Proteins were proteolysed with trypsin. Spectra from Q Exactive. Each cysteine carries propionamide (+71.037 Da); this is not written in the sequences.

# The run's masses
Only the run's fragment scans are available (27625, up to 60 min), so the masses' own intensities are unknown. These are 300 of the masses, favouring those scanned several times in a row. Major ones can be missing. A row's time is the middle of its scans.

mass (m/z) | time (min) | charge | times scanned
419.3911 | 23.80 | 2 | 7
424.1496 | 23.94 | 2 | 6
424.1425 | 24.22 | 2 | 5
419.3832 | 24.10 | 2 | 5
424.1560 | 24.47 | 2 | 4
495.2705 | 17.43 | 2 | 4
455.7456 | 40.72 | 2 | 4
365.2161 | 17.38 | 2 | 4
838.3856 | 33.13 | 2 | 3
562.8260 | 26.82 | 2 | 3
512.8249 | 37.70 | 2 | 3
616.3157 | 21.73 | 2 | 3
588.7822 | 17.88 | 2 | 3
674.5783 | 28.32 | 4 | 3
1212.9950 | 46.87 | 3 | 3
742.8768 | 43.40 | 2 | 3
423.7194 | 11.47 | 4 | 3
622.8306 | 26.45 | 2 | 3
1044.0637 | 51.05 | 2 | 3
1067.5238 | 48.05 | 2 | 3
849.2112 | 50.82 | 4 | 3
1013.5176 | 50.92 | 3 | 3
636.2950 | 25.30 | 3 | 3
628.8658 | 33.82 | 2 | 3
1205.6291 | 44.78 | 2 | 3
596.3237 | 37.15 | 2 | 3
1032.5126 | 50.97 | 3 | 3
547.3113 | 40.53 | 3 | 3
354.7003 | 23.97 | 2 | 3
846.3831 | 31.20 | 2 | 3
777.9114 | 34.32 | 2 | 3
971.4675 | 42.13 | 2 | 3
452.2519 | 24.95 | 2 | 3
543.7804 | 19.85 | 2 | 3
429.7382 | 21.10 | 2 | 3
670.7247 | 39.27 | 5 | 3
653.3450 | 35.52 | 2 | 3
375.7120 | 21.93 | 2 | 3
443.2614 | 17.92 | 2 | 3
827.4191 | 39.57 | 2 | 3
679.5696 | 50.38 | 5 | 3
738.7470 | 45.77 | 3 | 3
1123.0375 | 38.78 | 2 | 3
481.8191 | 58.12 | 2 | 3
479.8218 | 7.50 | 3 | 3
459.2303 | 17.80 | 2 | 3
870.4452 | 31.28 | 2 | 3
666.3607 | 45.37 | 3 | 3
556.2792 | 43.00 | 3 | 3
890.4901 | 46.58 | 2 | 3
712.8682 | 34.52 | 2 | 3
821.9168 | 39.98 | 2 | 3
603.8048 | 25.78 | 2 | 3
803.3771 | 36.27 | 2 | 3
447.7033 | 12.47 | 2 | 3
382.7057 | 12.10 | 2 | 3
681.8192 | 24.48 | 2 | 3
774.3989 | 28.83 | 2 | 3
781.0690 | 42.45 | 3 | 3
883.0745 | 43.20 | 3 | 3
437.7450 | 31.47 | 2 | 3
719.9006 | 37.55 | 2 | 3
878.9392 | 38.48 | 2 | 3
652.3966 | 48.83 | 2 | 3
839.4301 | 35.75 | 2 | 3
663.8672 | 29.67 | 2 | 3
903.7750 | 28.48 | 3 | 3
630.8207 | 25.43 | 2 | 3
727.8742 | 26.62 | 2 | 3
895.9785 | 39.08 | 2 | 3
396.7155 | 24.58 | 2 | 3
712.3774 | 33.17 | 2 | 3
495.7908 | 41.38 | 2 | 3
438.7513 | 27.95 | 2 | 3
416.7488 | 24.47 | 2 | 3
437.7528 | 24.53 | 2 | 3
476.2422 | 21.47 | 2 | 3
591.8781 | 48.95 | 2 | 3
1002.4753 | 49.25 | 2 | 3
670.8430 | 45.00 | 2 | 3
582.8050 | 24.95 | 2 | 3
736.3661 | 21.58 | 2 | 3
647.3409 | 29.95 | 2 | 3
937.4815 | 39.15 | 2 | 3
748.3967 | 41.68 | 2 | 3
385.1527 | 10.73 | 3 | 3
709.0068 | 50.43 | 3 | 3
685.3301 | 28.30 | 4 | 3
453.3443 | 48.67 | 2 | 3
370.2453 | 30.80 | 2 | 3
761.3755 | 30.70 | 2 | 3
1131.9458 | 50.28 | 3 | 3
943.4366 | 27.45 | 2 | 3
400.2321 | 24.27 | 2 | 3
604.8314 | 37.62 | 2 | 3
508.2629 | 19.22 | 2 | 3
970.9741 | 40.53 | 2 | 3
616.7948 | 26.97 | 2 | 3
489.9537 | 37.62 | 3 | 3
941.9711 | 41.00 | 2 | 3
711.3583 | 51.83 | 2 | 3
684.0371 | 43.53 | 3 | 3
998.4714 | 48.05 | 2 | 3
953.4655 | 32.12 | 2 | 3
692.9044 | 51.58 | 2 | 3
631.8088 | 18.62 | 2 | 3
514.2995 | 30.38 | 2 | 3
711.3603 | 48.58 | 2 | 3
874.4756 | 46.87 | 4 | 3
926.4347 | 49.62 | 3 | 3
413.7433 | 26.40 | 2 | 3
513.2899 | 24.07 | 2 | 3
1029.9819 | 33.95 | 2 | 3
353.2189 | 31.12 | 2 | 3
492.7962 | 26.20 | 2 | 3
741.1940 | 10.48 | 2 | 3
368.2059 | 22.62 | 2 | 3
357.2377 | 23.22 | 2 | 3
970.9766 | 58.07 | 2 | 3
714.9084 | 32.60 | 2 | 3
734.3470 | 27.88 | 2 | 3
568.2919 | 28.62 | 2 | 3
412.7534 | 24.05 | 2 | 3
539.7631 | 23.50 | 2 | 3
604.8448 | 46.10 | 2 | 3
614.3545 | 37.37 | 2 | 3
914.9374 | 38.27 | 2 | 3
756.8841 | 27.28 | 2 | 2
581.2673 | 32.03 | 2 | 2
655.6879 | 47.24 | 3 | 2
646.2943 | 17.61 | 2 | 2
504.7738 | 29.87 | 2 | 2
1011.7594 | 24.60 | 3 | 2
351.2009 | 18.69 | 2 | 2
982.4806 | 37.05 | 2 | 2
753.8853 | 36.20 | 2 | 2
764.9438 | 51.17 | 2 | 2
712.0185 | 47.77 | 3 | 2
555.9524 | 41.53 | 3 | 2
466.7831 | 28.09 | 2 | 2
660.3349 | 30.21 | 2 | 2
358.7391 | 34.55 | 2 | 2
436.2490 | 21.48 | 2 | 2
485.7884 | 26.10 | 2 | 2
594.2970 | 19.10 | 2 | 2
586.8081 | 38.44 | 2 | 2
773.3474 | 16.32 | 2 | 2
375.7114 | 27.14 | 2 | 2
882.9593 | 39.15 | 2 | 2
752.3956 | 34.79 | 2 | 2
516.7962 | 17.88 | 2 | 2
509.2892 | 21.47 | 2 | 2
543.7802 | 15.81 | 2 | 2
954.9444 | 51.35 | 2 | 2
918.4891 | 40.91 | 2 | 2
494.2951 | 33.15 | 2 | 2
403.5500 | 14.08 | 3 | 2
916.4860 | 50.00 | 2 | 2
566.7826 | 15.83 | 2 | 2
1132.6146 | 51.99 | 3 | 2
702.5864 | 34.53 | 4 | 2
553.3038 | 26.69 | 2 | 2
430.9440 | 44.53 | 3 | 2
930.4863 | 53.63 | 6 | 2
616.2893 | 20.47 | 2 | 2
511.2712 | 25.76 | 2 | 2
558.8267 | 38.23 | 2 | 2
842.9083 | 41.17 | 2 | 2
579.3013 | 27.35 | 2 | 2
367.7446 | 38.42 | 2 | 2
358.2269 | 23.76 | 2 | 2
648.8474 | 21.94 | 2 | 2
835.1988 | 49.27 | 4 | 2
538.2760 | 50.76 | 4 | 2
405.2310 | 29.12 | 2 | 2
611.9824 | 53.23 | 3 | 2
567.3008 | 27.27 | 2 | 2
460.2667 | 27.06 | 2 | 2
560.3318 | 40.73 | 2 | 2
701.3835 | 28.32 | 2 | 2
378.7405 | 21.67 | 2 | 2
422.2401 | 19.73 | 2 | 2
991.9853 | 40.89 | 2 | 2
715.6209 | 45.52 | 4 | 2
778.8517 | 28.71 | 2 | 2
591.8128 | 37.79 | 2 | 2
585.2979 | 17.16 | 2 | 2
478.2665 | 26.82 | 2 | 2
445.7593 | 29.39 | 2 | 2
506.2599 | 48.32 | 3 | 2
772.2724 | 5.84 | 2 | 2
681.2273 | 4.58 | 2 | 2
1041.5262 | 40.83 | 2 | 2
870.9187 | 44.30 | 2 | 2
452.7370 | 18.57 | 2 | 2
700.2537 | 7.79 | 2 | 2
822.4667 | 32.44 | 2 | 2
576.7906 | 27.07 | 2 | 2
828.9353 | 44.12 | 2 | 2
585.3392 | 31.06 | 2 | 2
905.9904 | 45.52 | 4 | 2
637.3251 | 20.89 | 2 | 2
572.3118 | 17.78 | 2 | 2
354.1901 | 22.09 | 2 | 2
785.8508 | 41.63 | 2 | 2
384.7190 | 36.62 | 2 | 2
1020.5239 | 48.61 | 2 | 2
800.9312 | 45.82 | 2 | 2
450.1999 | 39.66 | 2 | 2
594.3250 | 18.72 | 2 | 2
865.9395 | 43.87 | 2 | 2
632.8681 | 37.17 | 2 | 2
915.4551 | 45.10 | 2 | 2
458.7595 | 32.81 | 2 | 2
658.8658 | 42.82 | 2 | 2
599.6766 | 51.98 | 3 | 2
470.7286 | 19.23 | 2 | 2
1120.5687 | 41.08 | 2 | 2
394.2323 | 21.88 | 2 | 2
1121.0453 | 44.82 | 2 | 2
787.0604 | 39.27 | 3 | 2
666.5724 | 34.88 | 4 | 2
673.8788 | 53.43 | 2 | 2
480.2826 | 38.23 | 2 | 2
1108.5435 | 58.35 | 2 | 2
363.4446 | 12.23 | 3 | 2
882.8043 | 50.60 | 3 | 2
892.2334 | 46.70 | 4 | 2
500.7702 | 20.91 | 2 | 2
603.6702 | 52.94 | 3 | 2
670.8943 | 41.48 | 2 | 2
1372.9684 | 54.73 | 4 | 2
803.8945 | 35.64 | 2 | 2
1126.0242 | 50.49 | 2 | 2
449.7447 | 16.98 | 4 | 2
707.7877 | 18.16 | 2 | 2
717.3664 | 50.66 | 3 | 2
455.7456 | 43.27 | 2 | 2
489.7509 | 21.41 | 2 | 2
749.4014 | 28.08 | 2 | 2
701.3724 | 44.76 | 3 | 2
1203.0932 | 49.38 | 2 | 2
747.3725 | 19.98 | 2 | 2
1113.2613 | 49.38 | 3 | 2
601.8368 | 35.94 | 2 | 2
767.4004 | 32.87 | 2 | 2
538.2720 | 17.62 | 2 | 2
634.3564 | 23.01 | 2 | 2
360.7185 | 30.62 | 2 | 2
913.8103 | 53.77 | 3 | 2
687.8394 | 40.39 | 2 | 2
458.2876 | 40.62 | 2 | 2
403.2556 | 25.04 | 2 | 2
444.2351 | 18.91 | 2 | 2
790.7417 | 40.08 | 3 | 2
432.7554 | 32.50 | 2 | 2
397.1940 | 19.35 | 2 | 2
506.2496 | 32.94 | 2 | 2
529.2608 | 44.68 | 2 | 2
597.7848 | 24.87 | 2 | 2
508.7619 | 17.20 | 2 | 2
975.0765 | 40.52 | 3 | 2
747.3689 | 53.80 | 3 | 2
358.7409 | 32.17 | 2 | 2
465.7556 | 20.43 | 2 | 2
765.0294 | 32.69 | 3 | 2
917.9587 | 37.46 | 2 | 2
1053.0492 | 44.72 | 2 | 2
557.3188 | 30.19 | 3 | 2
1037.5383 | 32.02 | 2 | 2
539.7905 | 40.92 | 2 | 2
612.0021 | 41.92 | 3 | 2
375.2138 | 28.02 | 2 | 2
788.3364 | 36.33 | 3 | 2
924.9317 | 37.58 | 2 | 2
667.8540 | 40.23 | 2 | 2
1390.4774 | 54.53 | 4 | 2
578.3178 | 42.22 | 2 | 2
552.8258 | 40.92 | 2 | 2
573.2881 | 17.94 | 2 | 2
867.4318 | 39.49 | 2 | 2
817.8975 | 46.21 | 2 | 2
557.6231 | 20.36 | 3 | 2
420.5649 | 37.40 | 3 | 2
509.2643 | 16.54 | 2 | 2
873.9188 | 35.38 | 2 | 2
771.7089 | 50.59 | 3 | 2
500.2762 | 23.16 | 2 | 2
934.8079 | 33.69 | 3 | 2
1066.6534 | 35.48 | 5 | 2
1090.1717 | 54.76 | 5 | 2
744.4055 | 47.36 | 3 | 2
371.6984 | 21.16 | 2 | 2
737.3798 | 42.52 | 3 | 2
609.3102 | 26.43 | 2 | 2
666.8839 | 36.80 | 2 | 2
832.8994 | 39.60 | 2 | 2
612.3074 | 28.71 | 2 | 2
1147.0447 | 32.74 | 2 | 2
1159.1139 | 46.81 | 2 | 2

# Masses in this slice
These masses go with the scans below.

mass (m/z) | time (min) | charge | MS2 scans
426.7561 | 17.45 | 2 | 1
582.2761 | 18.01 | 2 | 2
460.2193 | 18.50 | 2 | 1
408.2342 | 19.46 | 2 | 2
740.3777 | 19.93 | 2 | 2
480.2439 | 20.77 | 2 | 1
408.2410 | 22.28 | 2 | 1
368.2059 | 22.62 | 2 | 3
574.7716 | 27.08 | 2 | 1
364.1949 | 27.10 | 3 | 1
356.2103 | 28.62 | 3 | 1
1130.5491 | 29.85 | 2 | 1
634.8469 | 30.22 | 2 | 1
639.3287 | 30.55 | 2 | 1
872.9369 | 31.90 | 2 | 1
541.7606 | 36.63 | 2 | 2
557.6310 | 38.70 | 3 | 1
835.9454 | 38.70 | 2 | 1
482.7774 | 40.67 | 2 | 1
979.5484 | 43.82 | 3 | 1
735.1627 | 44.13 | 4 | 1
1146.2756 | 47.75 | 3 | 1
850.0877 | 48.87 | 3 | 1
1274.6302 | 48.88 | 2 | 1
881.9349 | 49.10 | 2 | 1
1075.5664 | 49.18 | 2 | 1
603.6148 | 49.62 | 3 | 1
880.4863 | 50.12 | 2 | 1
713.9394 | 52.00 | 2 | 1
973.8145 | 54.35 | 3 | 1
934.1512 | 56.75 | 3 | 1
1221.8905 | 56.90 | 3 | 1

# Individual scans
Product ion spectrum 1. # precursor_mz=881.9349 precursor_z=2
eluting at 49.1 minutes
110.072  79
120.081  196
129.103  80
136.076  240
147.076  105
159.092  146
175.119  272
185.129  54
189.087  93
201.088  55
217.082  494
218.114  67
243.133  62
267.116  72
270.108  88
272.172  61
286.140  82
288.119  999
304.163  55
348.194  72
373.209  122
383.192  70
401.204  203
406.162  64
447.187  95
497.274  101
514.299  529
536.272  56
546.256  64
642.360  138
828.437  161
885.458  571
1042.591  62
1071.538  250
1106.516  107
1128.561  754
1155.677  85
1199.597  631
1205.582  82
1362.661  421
Peak assignments:
175.119 → y1 +R
304.163 → y2 +E
514.299 → y4 +PL
642.360 → y5 +Q
828.437 → y6 +W
885.458 → y7 +G
1071.538 → y8 +W
536.272 → y8^2
1128.561 → y9 +G
1199.597 → y10 +A
1362.661 → y11 +Y
217.082 → b2 +SE
288.119 → b3 +A
401.204 → b4 +L
497.274 → y4-NH3
270.108 → b3-H2O
383.192 → b4-H2O
546.256 → b5-H2O
189.087 → a2
373.209 → a4
185.129 → int. AL
201.088 → int. EA
243.133 → int. LE
348.194 → int. ALY
136.076 → immonium Y
159.092 → immonium W
Possible identities:
* SEALYAGWGWQPLER (prob. 99%)

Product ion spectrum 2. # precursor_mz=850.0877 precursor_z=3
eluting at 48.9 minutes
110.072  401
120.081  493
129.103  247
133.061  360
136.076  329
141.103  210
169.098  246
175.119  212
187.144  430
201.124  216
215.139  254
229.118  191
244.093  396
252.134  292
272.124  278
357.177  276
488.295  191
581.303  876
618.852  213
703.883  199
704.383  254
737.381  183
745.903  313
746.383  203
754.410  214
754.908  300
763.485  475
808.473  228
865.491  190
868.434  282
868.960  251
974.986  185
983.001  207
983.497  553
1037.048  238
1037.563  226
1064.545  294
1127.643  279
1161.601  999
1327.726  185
Peak assignments:
737.381 → y6
1064.545 → y9 +PVM
1161.601 → y10 +P
581.303 → y10^2
244.093 → b2 +NE
357.177 → b3 +L
129.103 → y1-H2O
201.124 → y2-NH3
272.124 → int. VDG
136.076 → immonium Y
Possible identities:
* NELSSVDGCGVAIAPPVMYLDQAK (prob. 90%)

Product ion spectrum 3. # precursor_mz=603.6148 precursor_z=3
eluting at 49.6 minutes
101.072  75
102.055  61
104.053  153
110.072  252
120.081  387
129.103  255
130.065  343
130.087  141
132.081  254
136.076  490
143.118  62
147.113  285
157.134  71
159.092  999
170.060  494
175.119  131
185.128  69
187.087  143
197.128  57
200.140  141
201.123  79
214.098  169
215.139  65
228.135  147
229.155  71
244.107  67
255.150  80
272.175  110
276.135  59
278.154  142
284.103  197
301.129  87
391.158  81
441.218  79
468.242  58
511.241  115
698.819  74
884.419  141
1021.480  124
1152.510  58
Peak assignments:
147.113 → y1 +K
278.154 → y2 +M
441.218 → y3 +Y
884.419 → y7
1021.480 → y8 +H
511.241 → y8^2
1152.510 → y9 +M
301.129 → b2 +WN
129.103 → y1-H2O
130.087 → y1-NH3
284.103 → b2-NH3
197.128 → int. TL-H2O
200.140 → int. NL-CO
215.139 → int. TL
228.135 → int. NL
244.107 → int. GW
104.053 → immonium M
110.072 → immonium H
136.076 → immonium Y
159.092 → immonium W
Possible identities:
* WNLGWMHDTLNYMK (prob. 99%)

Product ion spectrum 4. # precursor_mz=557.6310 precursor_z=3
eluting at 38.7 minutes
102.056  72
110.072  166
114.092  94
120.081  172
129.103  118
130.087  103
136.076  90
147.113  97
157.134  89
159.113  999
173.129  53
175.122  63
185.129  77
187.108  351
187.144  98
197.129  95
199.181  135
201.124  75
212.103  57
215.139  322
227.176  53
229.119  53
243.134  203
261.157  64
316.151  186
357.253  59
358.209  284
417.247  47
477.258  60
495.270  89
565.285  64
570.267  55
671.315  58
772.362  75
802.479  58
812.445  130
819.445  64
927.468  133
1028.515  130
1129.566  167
Peak assignments:
147.113 → y1 +K
261.157 → y2 +N
358.209 → y3 +P
495.270 → y4 +H
812.445 → y7 +GFL
927.468 → y8 +D
1028.515 → y9 +T
1129.566 → y10 +T
565.285 → y10^2
187.108 → b2 +SV
316.151 → b3 +E
129.103 → y1-H2O
130.087 → y1-NH3
477.258 → y4-H2O
159.113 → a2
187.144 → int. IT-CO
197.129 → int. IT-H2O
199.181 → int. LI-CO
201.124 → int. VE-CO
212.103 → int. PN
215.139 → int. IT
227.176 → int. LI
229.119 → int. VE
243.134 → int. EL
102.056 → immonium E
110.072 → immonium H
120.081 → immonium F
Possible identities:
* SVELITTDGFLHPNK (prob. 99%)

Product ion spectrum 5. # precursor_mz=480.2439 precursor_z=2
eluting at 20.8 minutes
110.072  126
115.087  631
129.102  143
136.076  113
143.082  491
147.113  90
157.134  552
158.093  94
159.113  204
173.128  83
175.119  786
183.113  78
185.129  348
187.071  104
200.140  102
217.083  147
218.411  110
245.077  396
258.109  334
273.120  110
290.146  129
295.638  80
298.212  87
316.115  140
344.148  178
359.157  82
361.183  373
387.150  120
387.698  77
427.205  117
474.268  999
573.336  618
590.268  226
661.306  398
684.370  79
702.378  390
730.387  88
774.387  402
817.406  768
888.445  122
Peak assignments:
175.119 → y1 +R
290.146 → y2 +D
361.183 → y3 +A
474.268 → y4 +L
573.336 → y5 +V
702.378 → y6 +E
817.406 → y7 +D
888.445 → y8 +A
143.082 → b2 +AA
258.109 → b3 +D
387.150 → b4 +E
158.093 → y1-NH3
273.120 → y2-NH3
684.370 → y6-H2O
115.087 → a2
359.157 → a4
187.071 → int. AD
217.083 → int. DE-CO
245.077 → int. DE
316.115 → int. ADE
344.148 → int. DEV
Possible identities:
* AADEVLADR (prob. 99%)
Apparently also in the isolation window: ALLAYHDR [z=2] - b2 185.129, b3 298.212, y3 427.205, y4 590.268, y5 661.306, y6 774.387

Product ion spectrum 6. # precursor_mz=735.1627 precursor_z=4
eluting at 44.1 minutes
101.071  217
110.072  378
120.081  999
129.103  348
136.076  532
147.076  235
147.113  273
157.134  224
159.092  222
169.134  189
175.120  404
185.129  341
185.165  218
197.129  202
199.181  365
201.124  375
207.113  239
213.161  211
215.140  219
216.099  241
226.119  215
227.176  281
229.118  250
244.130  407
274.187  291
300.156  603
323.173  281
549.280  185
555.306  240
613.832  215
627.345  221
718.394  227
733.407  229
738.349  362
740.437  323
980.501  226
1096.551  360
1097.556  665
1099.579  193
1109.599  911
Peak assignments:
147.113 → y1 +K
1109.599 → y10
555.306 → y10^2
227.176 → b2 +LI
627.345 → b7
740.437 → b8 +L
129.103 → y1-H2O
199.181 → a2
216.099 → int. AGS
226.119 → int. AGP
323.173 → int. PPQ
101.071 → immonium Q
110.072 → immonium H
Possible identities:
* LIAGSGQLPPQLAGPVSQIPADTQISHLK as its M+1 isotope (prob. 60%)
* another sequence or form (prob. 40%)

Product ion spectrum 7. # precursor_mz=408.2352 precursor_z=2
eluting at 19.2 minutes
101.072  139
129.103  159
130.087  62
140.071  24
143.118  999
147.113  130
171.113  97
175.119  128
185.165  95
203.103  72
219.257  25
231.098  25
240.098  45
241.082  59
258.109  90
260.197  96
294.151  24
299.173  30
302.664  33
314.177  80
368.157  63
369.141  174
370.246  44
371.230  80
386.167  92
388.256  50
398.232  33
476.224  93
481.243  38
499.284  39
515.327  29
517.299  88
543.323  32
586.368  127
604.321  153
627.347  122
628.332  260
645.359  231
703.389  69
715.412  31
Peak assignments:
147.113 → y1 +K
260.197 → y2 +L
388.256 → y3 +Q
517.299 → y4 +E
645.359 → y5 +Q
171.113 → b2 +GL
299.173 → b3 +Q
129.103 → y1-H2O
130.087 → y1-NH3
370.246 → y3-H2O
371.230 → y3-NH3
499.284 → y4-H2O
627.347 → y5-H2O
628.332 → y5-NH3
314.177 → y5-H2O^2
143.118 → a2
240.098 → int. QE-H2O
258.109 → int. QE
368.157 → int. QEQ-H2O
386.167 → int. QEQ
101.072 → immonium Q
Possible identities:
* GLQEQLK (prob. 50%)
* GIQEQLK (prob. 50%)

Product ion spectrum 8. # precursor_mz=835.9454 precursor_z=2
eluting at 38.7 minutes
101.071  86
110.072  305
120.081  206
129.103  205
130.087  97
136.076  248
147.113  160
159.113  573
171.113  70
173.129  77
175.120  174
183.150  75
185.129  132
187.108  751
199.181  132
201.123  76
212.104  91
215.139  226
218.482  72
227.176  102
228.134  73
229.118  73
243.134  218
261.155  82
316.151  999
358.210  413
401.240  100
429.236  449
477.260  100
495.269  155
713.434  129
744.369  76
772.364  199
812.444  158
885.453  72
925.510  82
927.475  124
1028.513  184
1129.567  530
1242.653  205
Same neutral mass as scan 4, at another charge and at about the same time. Recurring here: that scan's y1, y2, y3, y4, y7, y8, y9 and y10.
Peak assignments:
147.113 → y1 +K
261.155 → y2 +N
358.210 → y3 +P
495.269 → y4 +H
812.444 → y7 +GFL
927.475 → y8 +D
1028.513 → y9 +T
1129.567 → y10 +T
1242.653 → y11 +I
187.108 → b2 +SV
316.151 → b3 +E
429.236 → b4 +L
129.103 → y1-H2O
130.087 → y1-NH3
477.260 → y4-H2O
159.113 → a2
401.240 → a4
199.181 → int. LI-CO
201.123 → int. VE-CO
212.104 → int. PN
215.139 → int. IT
227.176 → int. LI
229.118 → int. VE
243.134 → int. EL
110.072 → immonium H
120.081 → immonium F
Possible identities:
* SVELITTDGFLHPNK (prob. 99%)

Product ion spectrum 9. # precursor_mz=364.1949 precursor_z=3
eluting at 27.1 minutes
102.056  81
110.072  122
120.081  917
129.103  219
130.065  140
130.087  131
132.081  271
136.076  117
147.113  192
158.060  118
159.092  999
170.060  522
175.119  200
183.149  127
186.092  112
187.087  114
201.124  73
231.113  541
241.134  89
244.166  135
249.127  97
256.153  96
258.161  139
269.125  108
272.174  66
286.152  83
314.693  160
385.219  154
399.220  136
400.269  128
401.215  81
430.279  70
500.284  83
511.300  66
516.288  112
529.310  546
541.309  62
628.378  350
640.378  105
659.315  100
Peak assignments:
147.113 → y1 +K
244.166 → y2 +P
400.269 → y3 +R
529.310 → y4 +E
628.378 → y5 +V
314.693 → y5^2
129.103 → y1-H2O
130.087 → y1-NH3
511.300 → y4-H2O
256.153 → y4-H2O^2
399.220 → y6-NH3^2
102.056 → a1
249.127 → a2
286.152 → int. ER
385.219 → int. VER
120.081 → immonium F
159.092 → immonium W
Possible identities:
* EFWVERPK (prob. 99%)

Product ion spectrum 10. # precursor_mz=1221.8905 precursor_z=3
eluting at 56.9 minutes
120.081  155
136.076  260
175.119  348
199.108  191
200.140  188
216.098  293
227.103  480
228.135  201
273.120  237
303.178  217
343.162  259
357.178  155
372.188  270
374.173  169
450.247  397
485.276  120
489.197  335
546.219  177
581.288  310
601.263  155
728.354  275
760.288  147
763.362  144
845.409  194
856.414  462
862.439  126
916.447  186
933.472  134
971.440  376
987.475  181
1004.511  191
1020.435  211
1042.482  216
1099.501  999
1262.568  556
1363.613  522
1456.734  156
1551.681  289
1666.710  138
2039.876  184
Peak assignments:
175.119 → y1 +R
303.178 → y2 +Q
450.247 → y3 +F
581.288 → y4 +M
728.354 → y5 +F
856.414 → y6 +Q
971.440 → y7 +D
1042.482 → y8 +A
1099.501 → y9 +G
1262.568 → y10 +Y
1363.613 → y11 +T
1551.681 → y13 +GM
1666.710 → y14 +D
2039.876 → y17 +PEF
1020.435 → y17^2
216.098 → b2 +NT
273.120 → b3 +G
372.188 → b4 +V
485.276 → b5 +L
763.362 → b7 +YD
862.439 → b8 +V
933.472 → b9 +A
1004.511 → b10 +A
845.409 → b8-NH3
916.447 → b9-NH3
987.475 → b10-NH3
199.108 → int. PE-CO
227.103 → int. PE
357.178 → int. DLQ
374.173 → int. PEF
489.197 → int. PEFD
546.219 → int. PEFDG
120.081 → immonium F
136.076 → immonium Y
Possible identities:
* NTGVLYDVAAYTDLQPEFDGMTYGADQFMFQR (prob. 99%)

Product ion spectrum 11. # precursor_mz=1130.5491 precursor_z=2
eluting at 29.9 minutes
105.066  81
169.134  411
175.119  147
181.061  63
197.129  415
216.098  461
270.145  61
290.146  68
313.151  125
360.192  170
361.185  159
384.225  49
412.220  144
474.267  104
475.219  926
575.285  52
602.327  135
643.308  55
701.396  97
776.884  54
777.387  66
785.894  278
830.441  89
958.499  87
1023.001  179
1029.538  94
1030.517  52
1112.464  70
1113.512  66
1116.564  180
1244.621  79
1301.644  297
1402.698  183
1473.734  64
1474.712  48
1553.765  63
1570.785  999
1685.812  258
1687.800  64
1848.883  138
Peak assignments:
175.119 → y1 +R
290.146 → y2 +D
361.185 → y3 +A
474.267 → y4 +L
602.327 → y5 +Q
701.396 → y6 +V
830.441 → y7 +E
958.499 → y8 +Q
1029.538 → y9 +A
1116.564 → y10 +S
1244.621 → y11 +Q
1301.644 → y12 +G
1402.698 → y13 +T
1473.734 → y14 +A
1570.785 → y15 +P
785.894 → y15^2
1685.812 → y16 +D
1848.883 → y17 +Y
1023.001 → y19^2 +PV
216.098 → b2 +SQ
313.151 → b3 +P
412.220 → b4 +V
575.285 → b5 +Y
1553.765 → y15-NH3
776.884 → y15-H2O^2
777.387 → y15-NH3^2
384.225 → a4
169.134 → int. PV-CO
197.129 → int. PV
270.145 → int. PAT
360.192 → int. PVY
475.219 → int. PVYD
643.308 → int. PVYDPA
Possible identities:
* SQPVYDPATGQSAQEVQLADR (prob. 99%)

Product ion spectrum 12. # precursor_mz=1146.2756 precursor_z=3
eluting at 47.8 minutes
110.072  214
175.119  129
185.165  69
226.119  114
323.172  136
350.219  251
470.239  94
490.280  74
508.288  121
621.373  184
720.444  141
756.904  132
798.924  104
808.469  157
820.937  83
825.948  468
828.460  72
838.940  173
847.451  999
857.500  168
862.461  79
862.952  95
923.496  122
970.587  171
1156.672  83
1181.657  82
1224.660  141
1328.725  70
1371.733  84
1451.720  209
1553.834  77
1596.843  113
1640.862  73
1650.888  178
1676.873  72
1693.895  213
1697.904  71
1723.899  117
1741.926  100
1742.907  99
Peak assignments:
175.119 → y1 +R
1181.657 → y10
1328.725 → y11 +F
1553.834 → y13 +PQ
1650.888 → y14 +P
825.948 → y14^2
350.219 → b3 +VIH
185.165 → a2
323.172 → int. PPQ
470.239 → int. PPQF
110.072 → immonium H
Possible identities:
* VIHSDLVHLWNSRQTPPQFSTIDTTFKIR (prob. 60%)
* another sequence or form (prob. 40%)

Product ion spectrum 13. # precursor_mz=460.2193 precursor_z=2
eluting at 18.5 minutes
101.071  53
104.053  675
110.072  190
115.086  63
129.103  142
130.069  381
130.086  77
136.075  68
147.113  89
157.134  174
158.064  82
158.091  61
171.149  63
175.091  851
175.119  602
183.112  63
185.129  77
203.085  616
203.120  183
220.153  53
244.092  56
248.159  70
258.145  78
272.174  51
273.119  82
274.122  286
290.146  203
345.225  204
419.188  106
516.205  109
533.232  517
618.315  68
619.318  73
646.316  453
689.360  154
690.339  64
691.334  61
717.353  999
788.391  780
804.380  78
Peak assignments:
175.119 → y1 +R
290.146 → y2 +D
419.188 → y3 +E
533.232 → y4 +N
646.316 → y5 +L
717.353 → y6 +A
788.391 → y7 +A
203.085 → b2 +MA
274.122 → b3 +A
158.091 → y1-NH3
273.119 → y2-NH3
516.205 → y4-NH3
175.091 → a2
157.134 → int. AL-CO
185.129 → int. AL
244.092 → int. NE
104.053 → immonium M
Possible identities:
* MAALNEDR (prob. 99%)

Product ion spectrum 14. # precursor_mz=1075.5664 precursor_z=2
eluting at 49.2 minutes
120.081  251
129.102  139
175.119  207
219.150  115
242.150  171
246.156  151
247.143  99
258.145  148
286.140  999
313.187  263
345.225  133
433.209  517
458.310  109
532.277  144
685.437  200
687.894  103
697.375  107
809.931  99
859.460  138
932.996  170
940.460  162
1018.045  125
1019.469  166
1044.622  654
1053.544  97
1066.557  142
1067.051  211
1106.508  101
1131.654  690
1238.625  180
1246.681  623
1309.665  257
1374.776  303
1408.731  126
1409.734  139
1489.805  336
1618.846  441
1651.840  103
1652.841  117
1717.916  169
Peak assignments:
175.119 → y1 +R
246.156 → y2 +A
345.225 → y3 +V
458.310 → y4 +L
685.437 → y6 +NL
1044.622 → y9 +PYV
1131.654 → y10 +S
1246.681 → y11 +D
1374.776 → y12 +K
687.894 → y12^2
1489.805 → y13 +D
1618.846 → y14 +E
809.931 → y14^2
1717.916 → y15 +V
859.460 → y15^2
932.996 → y16^2 +F
1018.045 → y18^2 +GL
286.140 → b3 +DGL
433.209 → b4 +F
532.277 → b5 +V
1019.469 → b9
1106.508 → b10 +S
258.145 → a3
1066.557 → parent-H2O^2
1067.051 → parent-NH3^2
219.150 → int. FV-CO
247.143 → int. FV
120.081 → immonium F
Possible identities:
* DGLFVEDKDSPYVNLLVAR (prob. 50%)
* DGLFVEDKDSPYVNILVAR (prob. 50%)

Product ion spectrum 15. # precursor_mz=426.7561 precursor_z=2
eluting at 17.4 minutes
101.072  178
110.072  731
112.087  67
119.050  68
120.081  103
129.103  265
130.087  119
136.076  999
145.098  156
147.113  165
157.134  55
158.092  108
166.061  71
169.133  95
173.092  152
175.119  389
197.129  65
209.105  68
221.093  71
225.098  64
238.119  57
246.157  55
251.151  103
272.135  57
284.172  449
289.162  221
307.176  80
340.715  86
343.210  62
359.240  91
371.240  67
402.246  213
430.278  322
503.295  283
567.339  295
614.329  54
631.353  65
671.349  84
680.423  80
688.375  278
Peak assignments:
175.119 → y1 +R
246.157 → y2 +A
359.240 → y3 +L
430.278 → y4 +A
567.339 → y5 +H
284.172 → y5^2
680.423 → y6 +I
340.715 → y6^2
173.092 → b2 +TA
158.092 → y1-NH3
145.098 → a2
209.105 → int. HA
251.151 → int. IH
110.072 → immonium H
112.087 → immonium R-NH3
Possible identities:
* TAIHALAR (prob. 99%)

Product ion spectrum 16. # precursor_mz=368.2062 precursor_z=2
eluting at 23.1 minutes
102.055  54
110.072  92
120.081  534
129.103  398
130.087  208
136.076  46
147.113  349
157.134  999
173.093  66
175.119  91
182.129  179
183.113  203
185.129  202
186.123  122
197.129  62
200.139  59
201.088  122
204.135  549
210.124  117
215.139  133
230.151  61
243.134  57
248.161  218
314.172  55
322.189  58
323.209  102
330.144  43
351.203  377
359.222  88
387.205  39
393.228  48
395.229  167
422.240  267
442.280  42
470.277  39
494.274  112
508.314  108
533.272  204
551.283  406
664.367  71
Peak assignments:
147.113 → y1 +K
204.135 → y2 +G
351.203 → y3 +F
422.240 → y4 +A
551.283 → y5 +E
664.367 → y6 +L
185.129 → b2 +AL
314.172 → b3 +E
129.103 → y1-H2O
130.087 → y1-NH3
186.123 → y2-H2O
533.272 → y5-H2O
157.134 → a2
173.093 → int. EA-CO
201.088 → int. EA
215.139 → int. LE-CO
243.134 → int. LE
102.055 → immonium E
120.081 → immonium F
Possible identities:
* ALEAFGK (prob. 99%)

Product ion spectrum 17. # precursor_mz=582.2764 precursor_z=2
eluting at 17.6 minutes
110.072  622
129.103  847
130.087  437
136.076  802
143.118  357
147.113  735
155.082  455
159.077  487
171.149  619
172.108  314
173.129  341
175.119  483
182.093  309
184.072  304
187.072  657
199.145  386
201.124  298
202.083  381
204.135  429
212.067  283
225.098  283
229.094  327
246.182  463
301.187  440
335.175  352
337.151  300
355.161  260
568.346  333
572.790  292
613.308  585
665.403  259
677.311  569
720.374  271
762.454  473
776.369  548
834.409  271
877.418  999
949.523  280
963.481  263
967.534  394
Peak assignments:
147.113 → y1 +K
204.135 → y2 +G
335.175 → y3 +M
720.374 → y7
834.409 → y8 +N
229.094 → b2 +NN
129.103 → y1-H2O
130.087 → y1-NH3
212.067 → b2-NH3
Possible identities:
* NNTNGSLQMGK (prob. 95%)

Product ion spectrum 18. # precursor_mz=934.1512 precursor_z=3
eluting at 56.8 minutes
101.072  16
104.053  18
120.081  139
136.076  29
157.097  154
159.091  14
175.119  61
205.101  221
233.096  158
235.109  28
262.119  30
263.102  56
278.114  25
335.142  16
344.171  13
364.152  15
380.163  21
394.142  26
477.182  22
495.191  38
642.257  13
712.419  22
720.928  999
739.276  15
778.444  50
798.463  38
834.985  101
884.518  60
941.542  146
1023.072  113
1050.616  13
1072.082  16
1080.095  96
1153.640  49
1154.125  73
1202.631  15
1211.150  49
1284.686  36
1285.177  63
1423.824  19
Peak assignments:
175.119 → y1 +R
798.463 → y7
720.928 → y12^2
778.444 → y13^2 +D
834.985 → y14^2 +L
884.518 → y15^2 +V
941.542 → y16^2 +N
1023.072 → y17^2 +Y
1080.095 → y18^2 +N
1211.150 → y20^2 +DF
1284.686 → y21^2 +F
233.096 → b2 +TM
380.163 → b3 +F
495.191 → b4 +D
642.257 → b5 +F
344.171 → y2-NH3
1050.616 → y9-NH3
1423.824 → y12-NH3
712.419 → y12-NH3^2
1202.631 → y20-NH3^2
477.182 → b4-H2O
739.276 → b6-NH3
205.101 → a2
235.109 → int. FD-CO
262.119 → int. FN
263.102 → int. FD
278.114 → int. NY
394.142 → int. MFD
104.053 → immonium M
120.081 → immonium F
136.076 → immonium Y
159.091 → immonium W
1285.177 → y21^2+i
Possible identities:
* TMFDFNYNVLDPYILRPVAVAWR (prob. 99%)

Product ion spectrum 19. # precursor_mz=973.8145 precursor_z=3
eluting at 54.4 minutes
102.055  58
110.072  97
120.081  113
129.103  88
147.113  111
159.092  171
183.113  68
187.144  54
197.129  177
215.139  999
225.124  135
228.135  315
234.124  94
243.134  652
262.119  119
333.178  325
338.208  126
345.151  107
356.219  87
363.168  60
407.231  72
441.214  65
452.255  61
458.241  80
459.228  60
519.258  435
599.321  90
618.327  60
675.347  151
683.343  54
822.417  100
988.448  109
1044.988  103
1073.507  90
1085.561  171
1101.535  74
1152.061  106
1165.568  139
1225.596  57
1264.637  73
Peak assignments:
147.113 → y1 +K
333.178 → y3 +GE
519.258 → y4 +W
618.327 → y5 +V
675.347 → y6 +G
822.417 → y7 +F
1165.568 → y10 +SQQ
1264.637 → y11 +V
988.448 → y17^2
1044.988 → y18^2 +L
1101.535 → y19^2 +L
1152.061 → y20^2 +T
1225.596 → y21^2 +F
243.134 → b2 +EL
356.219 → b3 +L
129.103 → y1-H2O
225.124 → b2-H2O
338.208 → b3-H2O
452.255 → b4-H2O
599.321 → b5-H2O
102.055 → a1
215.139 → a2
228.135 → int. LN
234.124 → int. NF-CO
262.119 → int. NF
363.168 → int. NFT
110.072 → immonium H
120.081 → immonium F
159.092 → immonium W
Possible identities:
* ELLNFTLLSDEDHQVSQQFGVWGEK (prob. 99%)

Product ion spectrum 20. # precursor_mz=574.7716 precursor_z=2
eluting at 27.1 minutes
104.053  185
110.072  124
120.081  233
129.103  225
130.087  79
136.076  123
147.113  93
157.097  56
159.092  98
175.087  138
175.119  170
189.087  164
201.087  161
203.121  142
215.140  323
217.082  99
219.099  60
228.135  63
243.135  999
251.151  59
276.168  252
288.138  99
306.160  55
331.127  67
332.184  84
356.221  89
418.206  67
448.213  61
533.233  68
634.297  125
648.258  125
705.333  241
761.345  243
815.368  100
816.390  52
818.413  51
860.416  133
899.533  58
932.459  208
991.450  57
Peak assignments:
175.119 → y1 +R
276.168 → y2 +T
448.213 → y4 +GD
634.297 → y5 +W
705.333 → y6 +A
818.413 → y7 +I
932.459 → y9 +GG
217.082 → b2 +SE
331.127 → b4 +GG
189.087 → a2
228.135 → int. GGI
159.092 → immonium W
Possible identities:
* SEGGIAWGDTR (prob. 99%)

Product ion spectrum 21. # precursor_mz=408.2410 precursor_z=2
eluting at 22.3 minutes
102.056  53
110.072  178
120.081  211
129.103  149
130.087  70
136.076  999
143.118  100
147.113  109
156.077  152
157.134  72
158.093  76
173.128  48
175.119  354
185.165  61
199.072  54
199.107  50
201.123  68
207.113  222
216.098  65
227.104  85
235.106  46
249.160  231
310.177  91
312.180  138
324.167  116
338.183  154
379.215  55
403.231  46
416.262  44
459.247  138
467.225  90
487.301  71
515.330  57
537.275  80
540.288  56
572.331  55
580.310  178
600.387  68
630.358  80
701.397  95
Peak assignments:
175.119 → y1 +R
416.262 → y3 +QL
487.301 → y4 +A
600.387 → y5 +L
216.098 → b2 +TN
158.093 → y1-NH3
199.072 → b2-NH3
Possible identities:
* TNLAQLR (prob. 90%)

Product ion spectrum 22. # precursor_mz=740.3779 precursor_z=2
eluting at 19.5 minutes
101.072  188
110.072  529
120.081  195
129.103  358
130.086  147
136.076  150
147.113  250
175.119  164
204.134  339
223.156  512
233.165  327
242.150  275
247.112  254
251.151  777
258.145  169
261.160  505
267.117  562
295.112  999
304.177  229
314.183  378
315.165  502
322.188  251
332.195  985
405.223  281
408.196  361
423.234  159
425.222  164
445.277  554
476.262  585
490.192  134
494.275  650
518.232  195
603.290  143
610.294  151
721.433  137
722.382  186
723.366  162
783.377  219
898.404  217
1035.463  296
Peak assignments:
147.113 → y1 +K
783.377 → y6
898.404 → y7 +D
1035.463 → y8 +H
518.232 → y8^2
610.294 → y10^2 +AL
261.160 → b2 +LF
332.195 → b3 +A
445.277 → b4 +L
603.290 → b10^2
129.103 → y1-H2O
130.086 → y1-NH3
258.145 → y2-NH3
314.183 → b3-H2O
233.165 → a2
322.188 → int. ALH
101.072 → immonium Q
110.072 → immonium H
120.081 → immonium F
Possible identities:
* LFALHDHNEQQK (prob. 90%)

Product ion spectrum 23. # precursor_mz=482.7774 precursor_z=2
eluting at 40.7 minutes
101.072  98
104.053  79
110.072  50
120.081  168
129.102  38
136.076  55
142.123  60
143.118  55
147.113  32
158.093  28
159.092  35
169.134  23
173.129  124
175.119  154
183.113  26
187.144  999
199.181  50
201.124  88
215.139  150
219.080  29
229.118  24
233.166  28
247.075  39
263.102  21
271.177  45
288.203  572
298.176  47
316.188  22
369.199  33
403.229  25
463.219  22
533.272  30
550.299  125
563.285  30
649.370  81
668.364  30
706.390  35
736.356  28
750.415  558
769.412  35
Peak assignments:
175.119 → y1 +R
288.203 → y2 +L
403.229 → y3 +D
550.299 → y4 +F
649.370 → y5 +V
750.415 → y6 +T
215.139 → b2 +TI
316.188 → b3 +T
158.093 → y1-NH3
271.177 → y2-NH3
533.272 → y4-NH3
298.176 → b3-H2O
187.144 → a2
173.129 → int. TV-CO
183.113 → int. TV-H2O
201.124 → int. TV
229.118 → int. DL
263.102 → int. FD
463.219 → int. TVFD
120.081 → immonium F
Possible identities:
* TITVFDLR (prob. 99%)

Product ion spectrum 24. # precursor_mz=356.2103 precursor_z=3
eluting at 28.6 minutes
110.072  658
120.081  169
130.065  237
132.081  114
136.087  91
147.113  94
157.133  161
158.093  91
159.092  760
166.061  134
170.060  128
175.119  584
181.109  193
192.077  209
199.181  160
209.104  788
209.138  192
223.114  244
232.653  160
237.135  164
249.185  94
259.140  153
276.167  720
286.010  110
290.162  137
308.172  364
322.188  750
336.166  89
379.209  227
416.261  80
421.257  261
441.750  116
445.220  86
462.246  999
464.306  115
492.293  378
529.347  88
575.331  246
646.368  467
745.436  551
Peak assignments:
175.119 → y1 +R
276.167 → y2 +T
462.246 → y3 +W
575.331 → y4 +L
646.368 → y5 +A
745.436 → y6 +V
441.750 → y7^2 +H
322.188 → b3 +IAH
421.257 → b4 +V
492.293 → b5 +A
158.093 → y1-NH3
259.140 → y2-NH3
445.220 → y3-NH3
223.114 → y3-NH3^2
157.133 → a2
181.109 → int. AH-CO
209.104 → int. AH
209.138 → int. HV-CO
237.135 → int. HV
308.172 → int. AHV
379.209 → int. AHVA
110.072 → immonium H
159.092 → immonium W
Possible identities:
* IAHVALWTR (prob. 99%)

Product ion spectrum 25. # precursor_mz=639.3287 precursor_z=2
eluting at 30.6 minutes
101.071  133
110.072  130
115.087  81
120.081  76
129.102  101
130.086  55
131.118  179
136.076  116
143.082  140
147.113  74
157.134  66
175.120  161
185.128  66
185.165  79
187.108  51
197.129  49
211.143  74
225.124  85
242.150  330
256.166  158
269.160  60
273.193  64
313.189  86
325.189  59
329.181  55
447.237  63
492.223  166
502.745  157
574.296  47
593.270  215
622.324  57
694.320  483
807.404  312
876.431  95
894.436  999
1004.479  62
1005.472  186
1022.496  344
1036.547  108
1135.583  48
Peak assignments:
175.120 → y1 +R
492.223 → y4 +GME
593.270 → y5 +T
694.320 → y6 +T
807.404 → y7 +L
894.436 → y8 +S
1022.496 → y9 +Q
1135.583 → y10 +L
143.082 → b2 +AA
256.166 → b3 +L
876.431 → y8-H2O
1004.479 → y9-H2O
1005.472 → y9-NH3
502.745 → y9-H2O^2
115.087 → a2
157.134 → int. AL-CO
185.128 → int. AL
242.150 → int. LQ
313.189 → int. ALQ
329.181 → int. LQS
101.071 → immonium Q
Possible identities:
* AALQSLTTGMER (prob. 99%)

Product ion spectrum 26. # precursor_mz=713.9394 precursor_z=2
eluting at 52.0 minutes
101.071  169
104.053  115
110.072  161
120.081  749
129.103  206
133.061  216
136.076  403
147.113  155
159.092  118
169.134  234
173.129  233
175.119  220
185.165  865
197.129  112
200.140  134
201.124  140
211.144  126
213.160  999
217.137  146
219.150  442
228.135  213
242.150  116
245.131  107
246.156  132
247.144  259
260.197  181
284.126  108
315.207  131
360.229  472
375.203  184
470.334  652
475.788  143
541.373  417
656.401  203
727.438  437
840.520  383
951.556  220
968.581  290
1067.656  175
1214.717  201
Peak assignments:
147.113 → y1 +K
260.197 → y2 +L
470.334 → y4 +PL
541.373 → y5 +A
656.401 → y6 +D
727.438 → y7 +A
840.520 → y8 +L
968.581 → y9 +Q
1067.656 → y10 +V
1214.717 → y11 +F
213.160 → b2 +IV
360.229 → b3 +F
129.103 → y1-H2O
951.556 → y9-NH3
475.788 → y9-H2O^2
185.165 → a2
200.140 → int. VQ-CO
211.144 → int. PL
219.150 → int. VF-CO
228.135 → int. VQ
242.150 → int. QL
247.144 → int. VF
284.126 → int. DAP
375.203 → int. FVQ
101.071 → immonium Q
120.081 → immonium F
Possible identities:
* IVFVQLADAPLLK (prob. 99%)

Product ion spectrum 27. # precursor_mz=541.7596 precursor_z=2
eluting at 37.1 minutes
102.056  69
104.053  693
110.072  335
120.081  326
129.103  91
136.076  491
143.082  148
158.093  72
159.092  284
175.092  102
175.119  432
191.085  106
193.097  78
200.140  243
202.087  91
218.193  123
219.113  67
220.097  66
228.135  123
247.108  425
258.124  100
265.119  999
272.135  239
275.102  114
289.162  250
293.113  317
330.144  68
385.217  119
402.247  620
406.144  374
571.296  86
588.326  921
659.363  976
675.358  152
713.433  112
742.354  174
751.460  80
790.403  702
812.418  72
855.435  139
Peak assignments:
175.119 → y1 +R
289.162 → y2 +N
402.247 → y3 +L
588.326 → y4 +W
659.363 → y5 +A
790.403 → y6 +M
293.113 → b2 +EY
158.093 → y1-NH3
272.135 → y2-NH3
385.217 → y3-NH3
571.296 → y4-NH3
275.102 → b2-H2O
406.144 → b3-H2O
102.056 → a1
265.119 → a2
200.140 → int. LN-CO
228.135 → int. LN
258.124 → int. AW
104.053 → immonium M
136.076 → immonium Y
159.092 → immonium W
Possible identities:
* EYMAWLNR (prob. 99%)

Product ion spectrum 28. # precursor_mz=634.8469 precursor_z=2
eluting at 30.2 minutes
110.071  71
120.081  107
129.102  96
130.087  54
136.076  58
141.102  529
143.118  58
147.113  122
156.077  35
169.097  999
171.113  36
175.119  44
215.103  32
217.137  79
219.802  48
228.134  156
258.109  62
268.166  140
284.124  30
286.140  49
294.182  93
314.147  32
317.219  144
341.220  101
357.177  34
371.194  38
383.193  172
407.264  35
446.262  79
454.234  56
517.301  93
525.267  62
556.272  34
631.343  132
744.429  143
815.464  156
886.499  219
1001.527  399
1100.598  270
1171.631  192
Peak assignments:
147.113 → y1 +K
317.219 → y3 +GL
446.262 → y4 +E
517.301 → y5 +A
631.343 → y6 +N
744.429 → y7 +L
815.464 → y8 +A
886.499 → y9 +A
1001.527 → y10 +D
1100.598 → y11 +V
1171.631 → y12 +A
169.097 → b2 +PA
268.166 → b3 +V
383.193 → b4 +D
454.234 → b5 +A
525.267 → b6 +A
129.102 → y1-H2O
130.087 → y1-NH3
141.102 → a2
143.118 → int. AV-CO
171.113 → int. AV
215.103 → int. VD
228.134 → int. LN
258.109 → int. DAA
286.140 → int. AVD
357.177 → int. AVDA
371.194 → int. DAAL
Possible identities:
* PAVDAALNAEGLK (prob. 99%)

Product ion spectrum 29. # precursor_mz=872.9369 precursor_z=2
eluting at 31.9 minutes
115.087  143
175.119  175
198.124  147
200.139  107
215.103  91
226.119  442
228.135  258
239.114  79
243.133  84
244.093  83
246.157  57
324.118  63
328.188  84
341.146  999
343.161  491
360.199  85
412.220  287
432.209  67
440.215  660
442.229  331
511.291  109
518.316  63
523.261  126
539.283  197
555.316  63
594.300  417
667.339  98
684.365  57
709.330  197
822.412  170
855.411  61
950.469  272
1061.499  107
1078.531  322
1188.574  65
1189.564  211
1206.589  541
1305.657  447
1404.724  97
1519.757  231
Peak assignments:
175.119 → y1 +R
246.157 → y2 +A
360.199 → y3 +N
523.261 → y4 +Y
594.300 → y5 +A
709.330 → y6 +D
822.412 → y7 +L
950.469 → y8 +Q
1078.531 → y9 +Q
1206.589 → y10 +Q
1305.657 → y11 +V
1404.724 → y12 +V
1519.757 → y13 +D
226.119 → b2 +PQ
341.146 → b3 +D
440.215 → b4 +V
539.283 → b5 +V
667.339 → b6 +Q
1061.499 → y9-NH3
1188.574 → y10-H2O
1189.564 → y10-NH3
324.118 → b3-NH3
198.124 → a2
412.220 → a4
511.291 → a5
200.139 → int. VQ-CO
215.103 → int. DV
228.135 → int. VQ
244.093 → int. QD
343.161 → int. QDV
442.229 → int. QDVV
Possible identities:
* PQDVVQQQLDAYNAR (prob. 99%)

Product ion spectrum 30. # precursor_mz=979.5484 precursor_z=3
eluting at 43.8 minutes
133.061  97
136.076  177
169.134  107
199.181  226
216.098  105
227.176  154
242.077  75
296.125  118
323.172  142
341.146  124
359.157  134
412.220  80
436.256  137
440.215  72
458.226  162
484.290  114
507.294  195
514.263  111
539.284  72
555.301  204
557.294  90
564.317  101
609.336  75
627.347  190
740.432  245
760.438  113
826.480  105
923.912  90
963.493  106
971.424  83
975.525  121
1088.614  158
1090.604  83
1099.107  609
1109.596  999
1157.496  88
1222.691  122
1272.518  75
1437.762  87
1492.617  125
Peak assignments:
484.290 → y4
826.480 → y7 +TQI
1109.596 → y10 +PAD
555.301 → y10^2
1222.691 → y11 +I
1437.762 → y13 +SQ
1099.107 → y21^2
227.176 → b2 +LI
627.347 → b7
740.432 → b8 +L
609.336 → b7-H2O
199.181 → a2
216.098 → int. SQ
323.172 → int. PPQ
412.220 → int. PVSQ
436.256 → int. QLPP
458.226 → int. DTQI
507.294 → int. PPQLA
564.317 → int. PPQLAG
Possible identities:
* LIAGSGQLPPQLAGPVSQIPADTQISHLK (prob. 90%)

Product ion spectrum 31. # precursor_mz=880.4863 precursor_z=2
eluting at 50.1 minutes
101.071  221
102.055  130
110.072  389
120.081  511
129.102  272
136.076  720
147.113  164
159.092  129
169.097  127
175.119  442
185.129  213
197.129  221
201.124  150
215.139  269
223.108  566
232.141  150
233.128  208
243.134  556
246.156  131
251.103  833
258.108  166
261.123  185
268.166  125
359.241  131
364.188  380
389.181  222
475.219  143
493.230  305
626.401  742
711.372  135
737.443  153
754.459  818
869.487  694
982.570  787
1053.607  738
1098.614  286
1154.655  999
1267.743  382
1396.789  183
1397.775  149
Peak assignments:
175.119 → y1 +R
246.156 → y2 +A
359.241 → y3 +L
626.401 → y6 +PGL
754.459 → y7 +Q
869.487 → y8 +D
982.570 → y9 +L
1053.607 → y10 +A
1154.655 → y11 +T
1267.743 → y12 +L
1396.789 → y13 +E
251.103 → b2 +SY
364.188 → b3 +L
493.230 → b4 +E
475.219 → b4-H2O
223.108 → a2
185.129 → int. AL
197.129 → int. LT-H2O
215.139 → int. LT
243.134 → int. LE
268.166 → int. PGL
101.071 → immonium Q
102.055 → immonium E
136.076 → immonium Y
Possible identities:
* SYLELTALDQPGLLAR (prob. 99%)

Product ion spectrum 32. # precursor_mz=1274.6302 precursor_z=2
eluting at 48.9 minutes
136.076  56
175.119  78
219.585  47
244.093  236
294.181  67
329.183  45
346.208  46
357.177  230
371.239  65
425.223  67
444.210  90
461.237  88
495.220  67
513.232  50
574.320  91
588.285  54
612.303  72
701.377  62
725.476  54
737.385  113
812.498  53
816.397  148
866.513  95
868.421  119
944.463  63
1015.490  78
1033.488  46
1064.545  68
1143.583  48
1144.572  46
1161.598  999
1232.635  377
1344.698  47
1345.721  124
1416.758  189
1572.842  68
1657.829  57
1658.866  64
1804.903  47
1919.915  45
The same neutral mass as scan 2, at another charge and at about the same time. Shared peaks include scan 2's b2, b3, y6, y9 and y10.
Peak assignments:
346.208 → y3 +QAK
461.237 → y4 +D
574.320 → y5 +L
737.385 → y6 +Y
868.421 → y7 +M
1064.545 → y9 +PV
1161.598 → y10 +P
1232.635 → y11 +A
1345.721 → y12 +I
1416.758 → y13 +A
1572.842 → y15 +GV
244.093 → b2 +NE
357.177 → b3 +L
444.210 → b4 +S
1143.583 → y10-H2O
1144.572 → y10-NH3
513.232 → b5-H2O
612.303 → b6-H2O
329.183 → a3
294.181 → int. PPV
425.223 → int. PPVM
588.285 → int. PPVMY
136.076 → immonium Y
Possible identities:
* NELSSVDGCGVAIAPPVMYLDQAK (prob. 99%)

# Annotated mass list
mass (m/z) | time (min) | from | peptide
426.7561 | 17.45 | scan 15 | TAIHALAR
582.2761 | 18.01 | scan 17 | NNTNGSLQMGK
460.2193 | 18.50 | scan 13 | MAALNEDR
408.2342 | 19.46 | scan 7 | GLQEQLK (I or L uncertain)
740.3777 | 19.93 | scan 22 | LFALHDHNEQQK
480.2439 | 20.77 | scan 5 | AADEVLADR
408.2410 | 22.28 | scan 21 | TNLAQLR
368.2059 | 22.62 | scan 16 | ALEAFGK
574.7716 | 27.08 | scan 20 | SEGGIAWGDTR
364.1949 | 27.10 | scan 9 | EFWVERPK
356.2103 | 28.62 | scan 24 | IAHVALWTR
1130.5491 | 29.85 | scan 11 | SQPVYDPATGQSAQEVQLADR
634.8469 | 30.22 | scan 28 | PAVDAALNAEGLK
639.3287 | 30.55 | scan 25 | AALQSLTTGMER
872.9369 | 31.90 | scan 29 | PQDVVQQQLDAYNAR
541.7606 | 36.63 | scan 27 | EYMAWLNR
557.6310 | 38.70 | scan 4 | SVELITTDGFLHPNK
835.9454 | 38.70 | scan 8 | SVELITTDGFLHPNK
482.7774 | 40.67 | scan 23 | TITVFDLR
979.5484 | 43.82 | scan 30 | LIAGSGQLPPQLAGPVSQIPADTQISHLK
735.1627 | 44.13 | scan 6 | LIAGSGQLPPQLAGPVSQIPADTQISHLK as its M+1 isotope (uncertain)
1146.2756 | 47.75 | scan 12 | VIHSDLVHLWNSRQTPPQFSTIDTTFKIR (uncertain)
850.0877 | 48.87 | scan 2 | NELSSVDGCGVAIAPPVMYLDQAK
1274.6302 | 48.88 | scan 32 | NELSSVDGCGVAIAPPVMYLDQAK
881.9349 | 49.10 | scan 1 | SEALYAGWGWQPLER
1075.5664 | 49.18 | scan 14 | DGLFVEDKDSPYVNLLVAR (I or L uncertain)
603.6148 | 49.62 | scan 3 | WNLGWMHDTLNYMK
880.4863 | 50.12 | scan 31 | SYLELTALDQPGLLAR
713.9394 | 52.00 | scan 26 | IVFVQLADAPLLK
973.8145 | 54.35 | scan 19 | ELLNFTLLSDEDHQVSQQFGVWGEK
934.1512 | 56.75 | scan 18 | TMFDFNYNVLDPYILRPVAVAWR
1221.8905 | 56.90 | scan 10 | NTGVLYDVAAYTDLQPEFDGMTYGADQFMFQR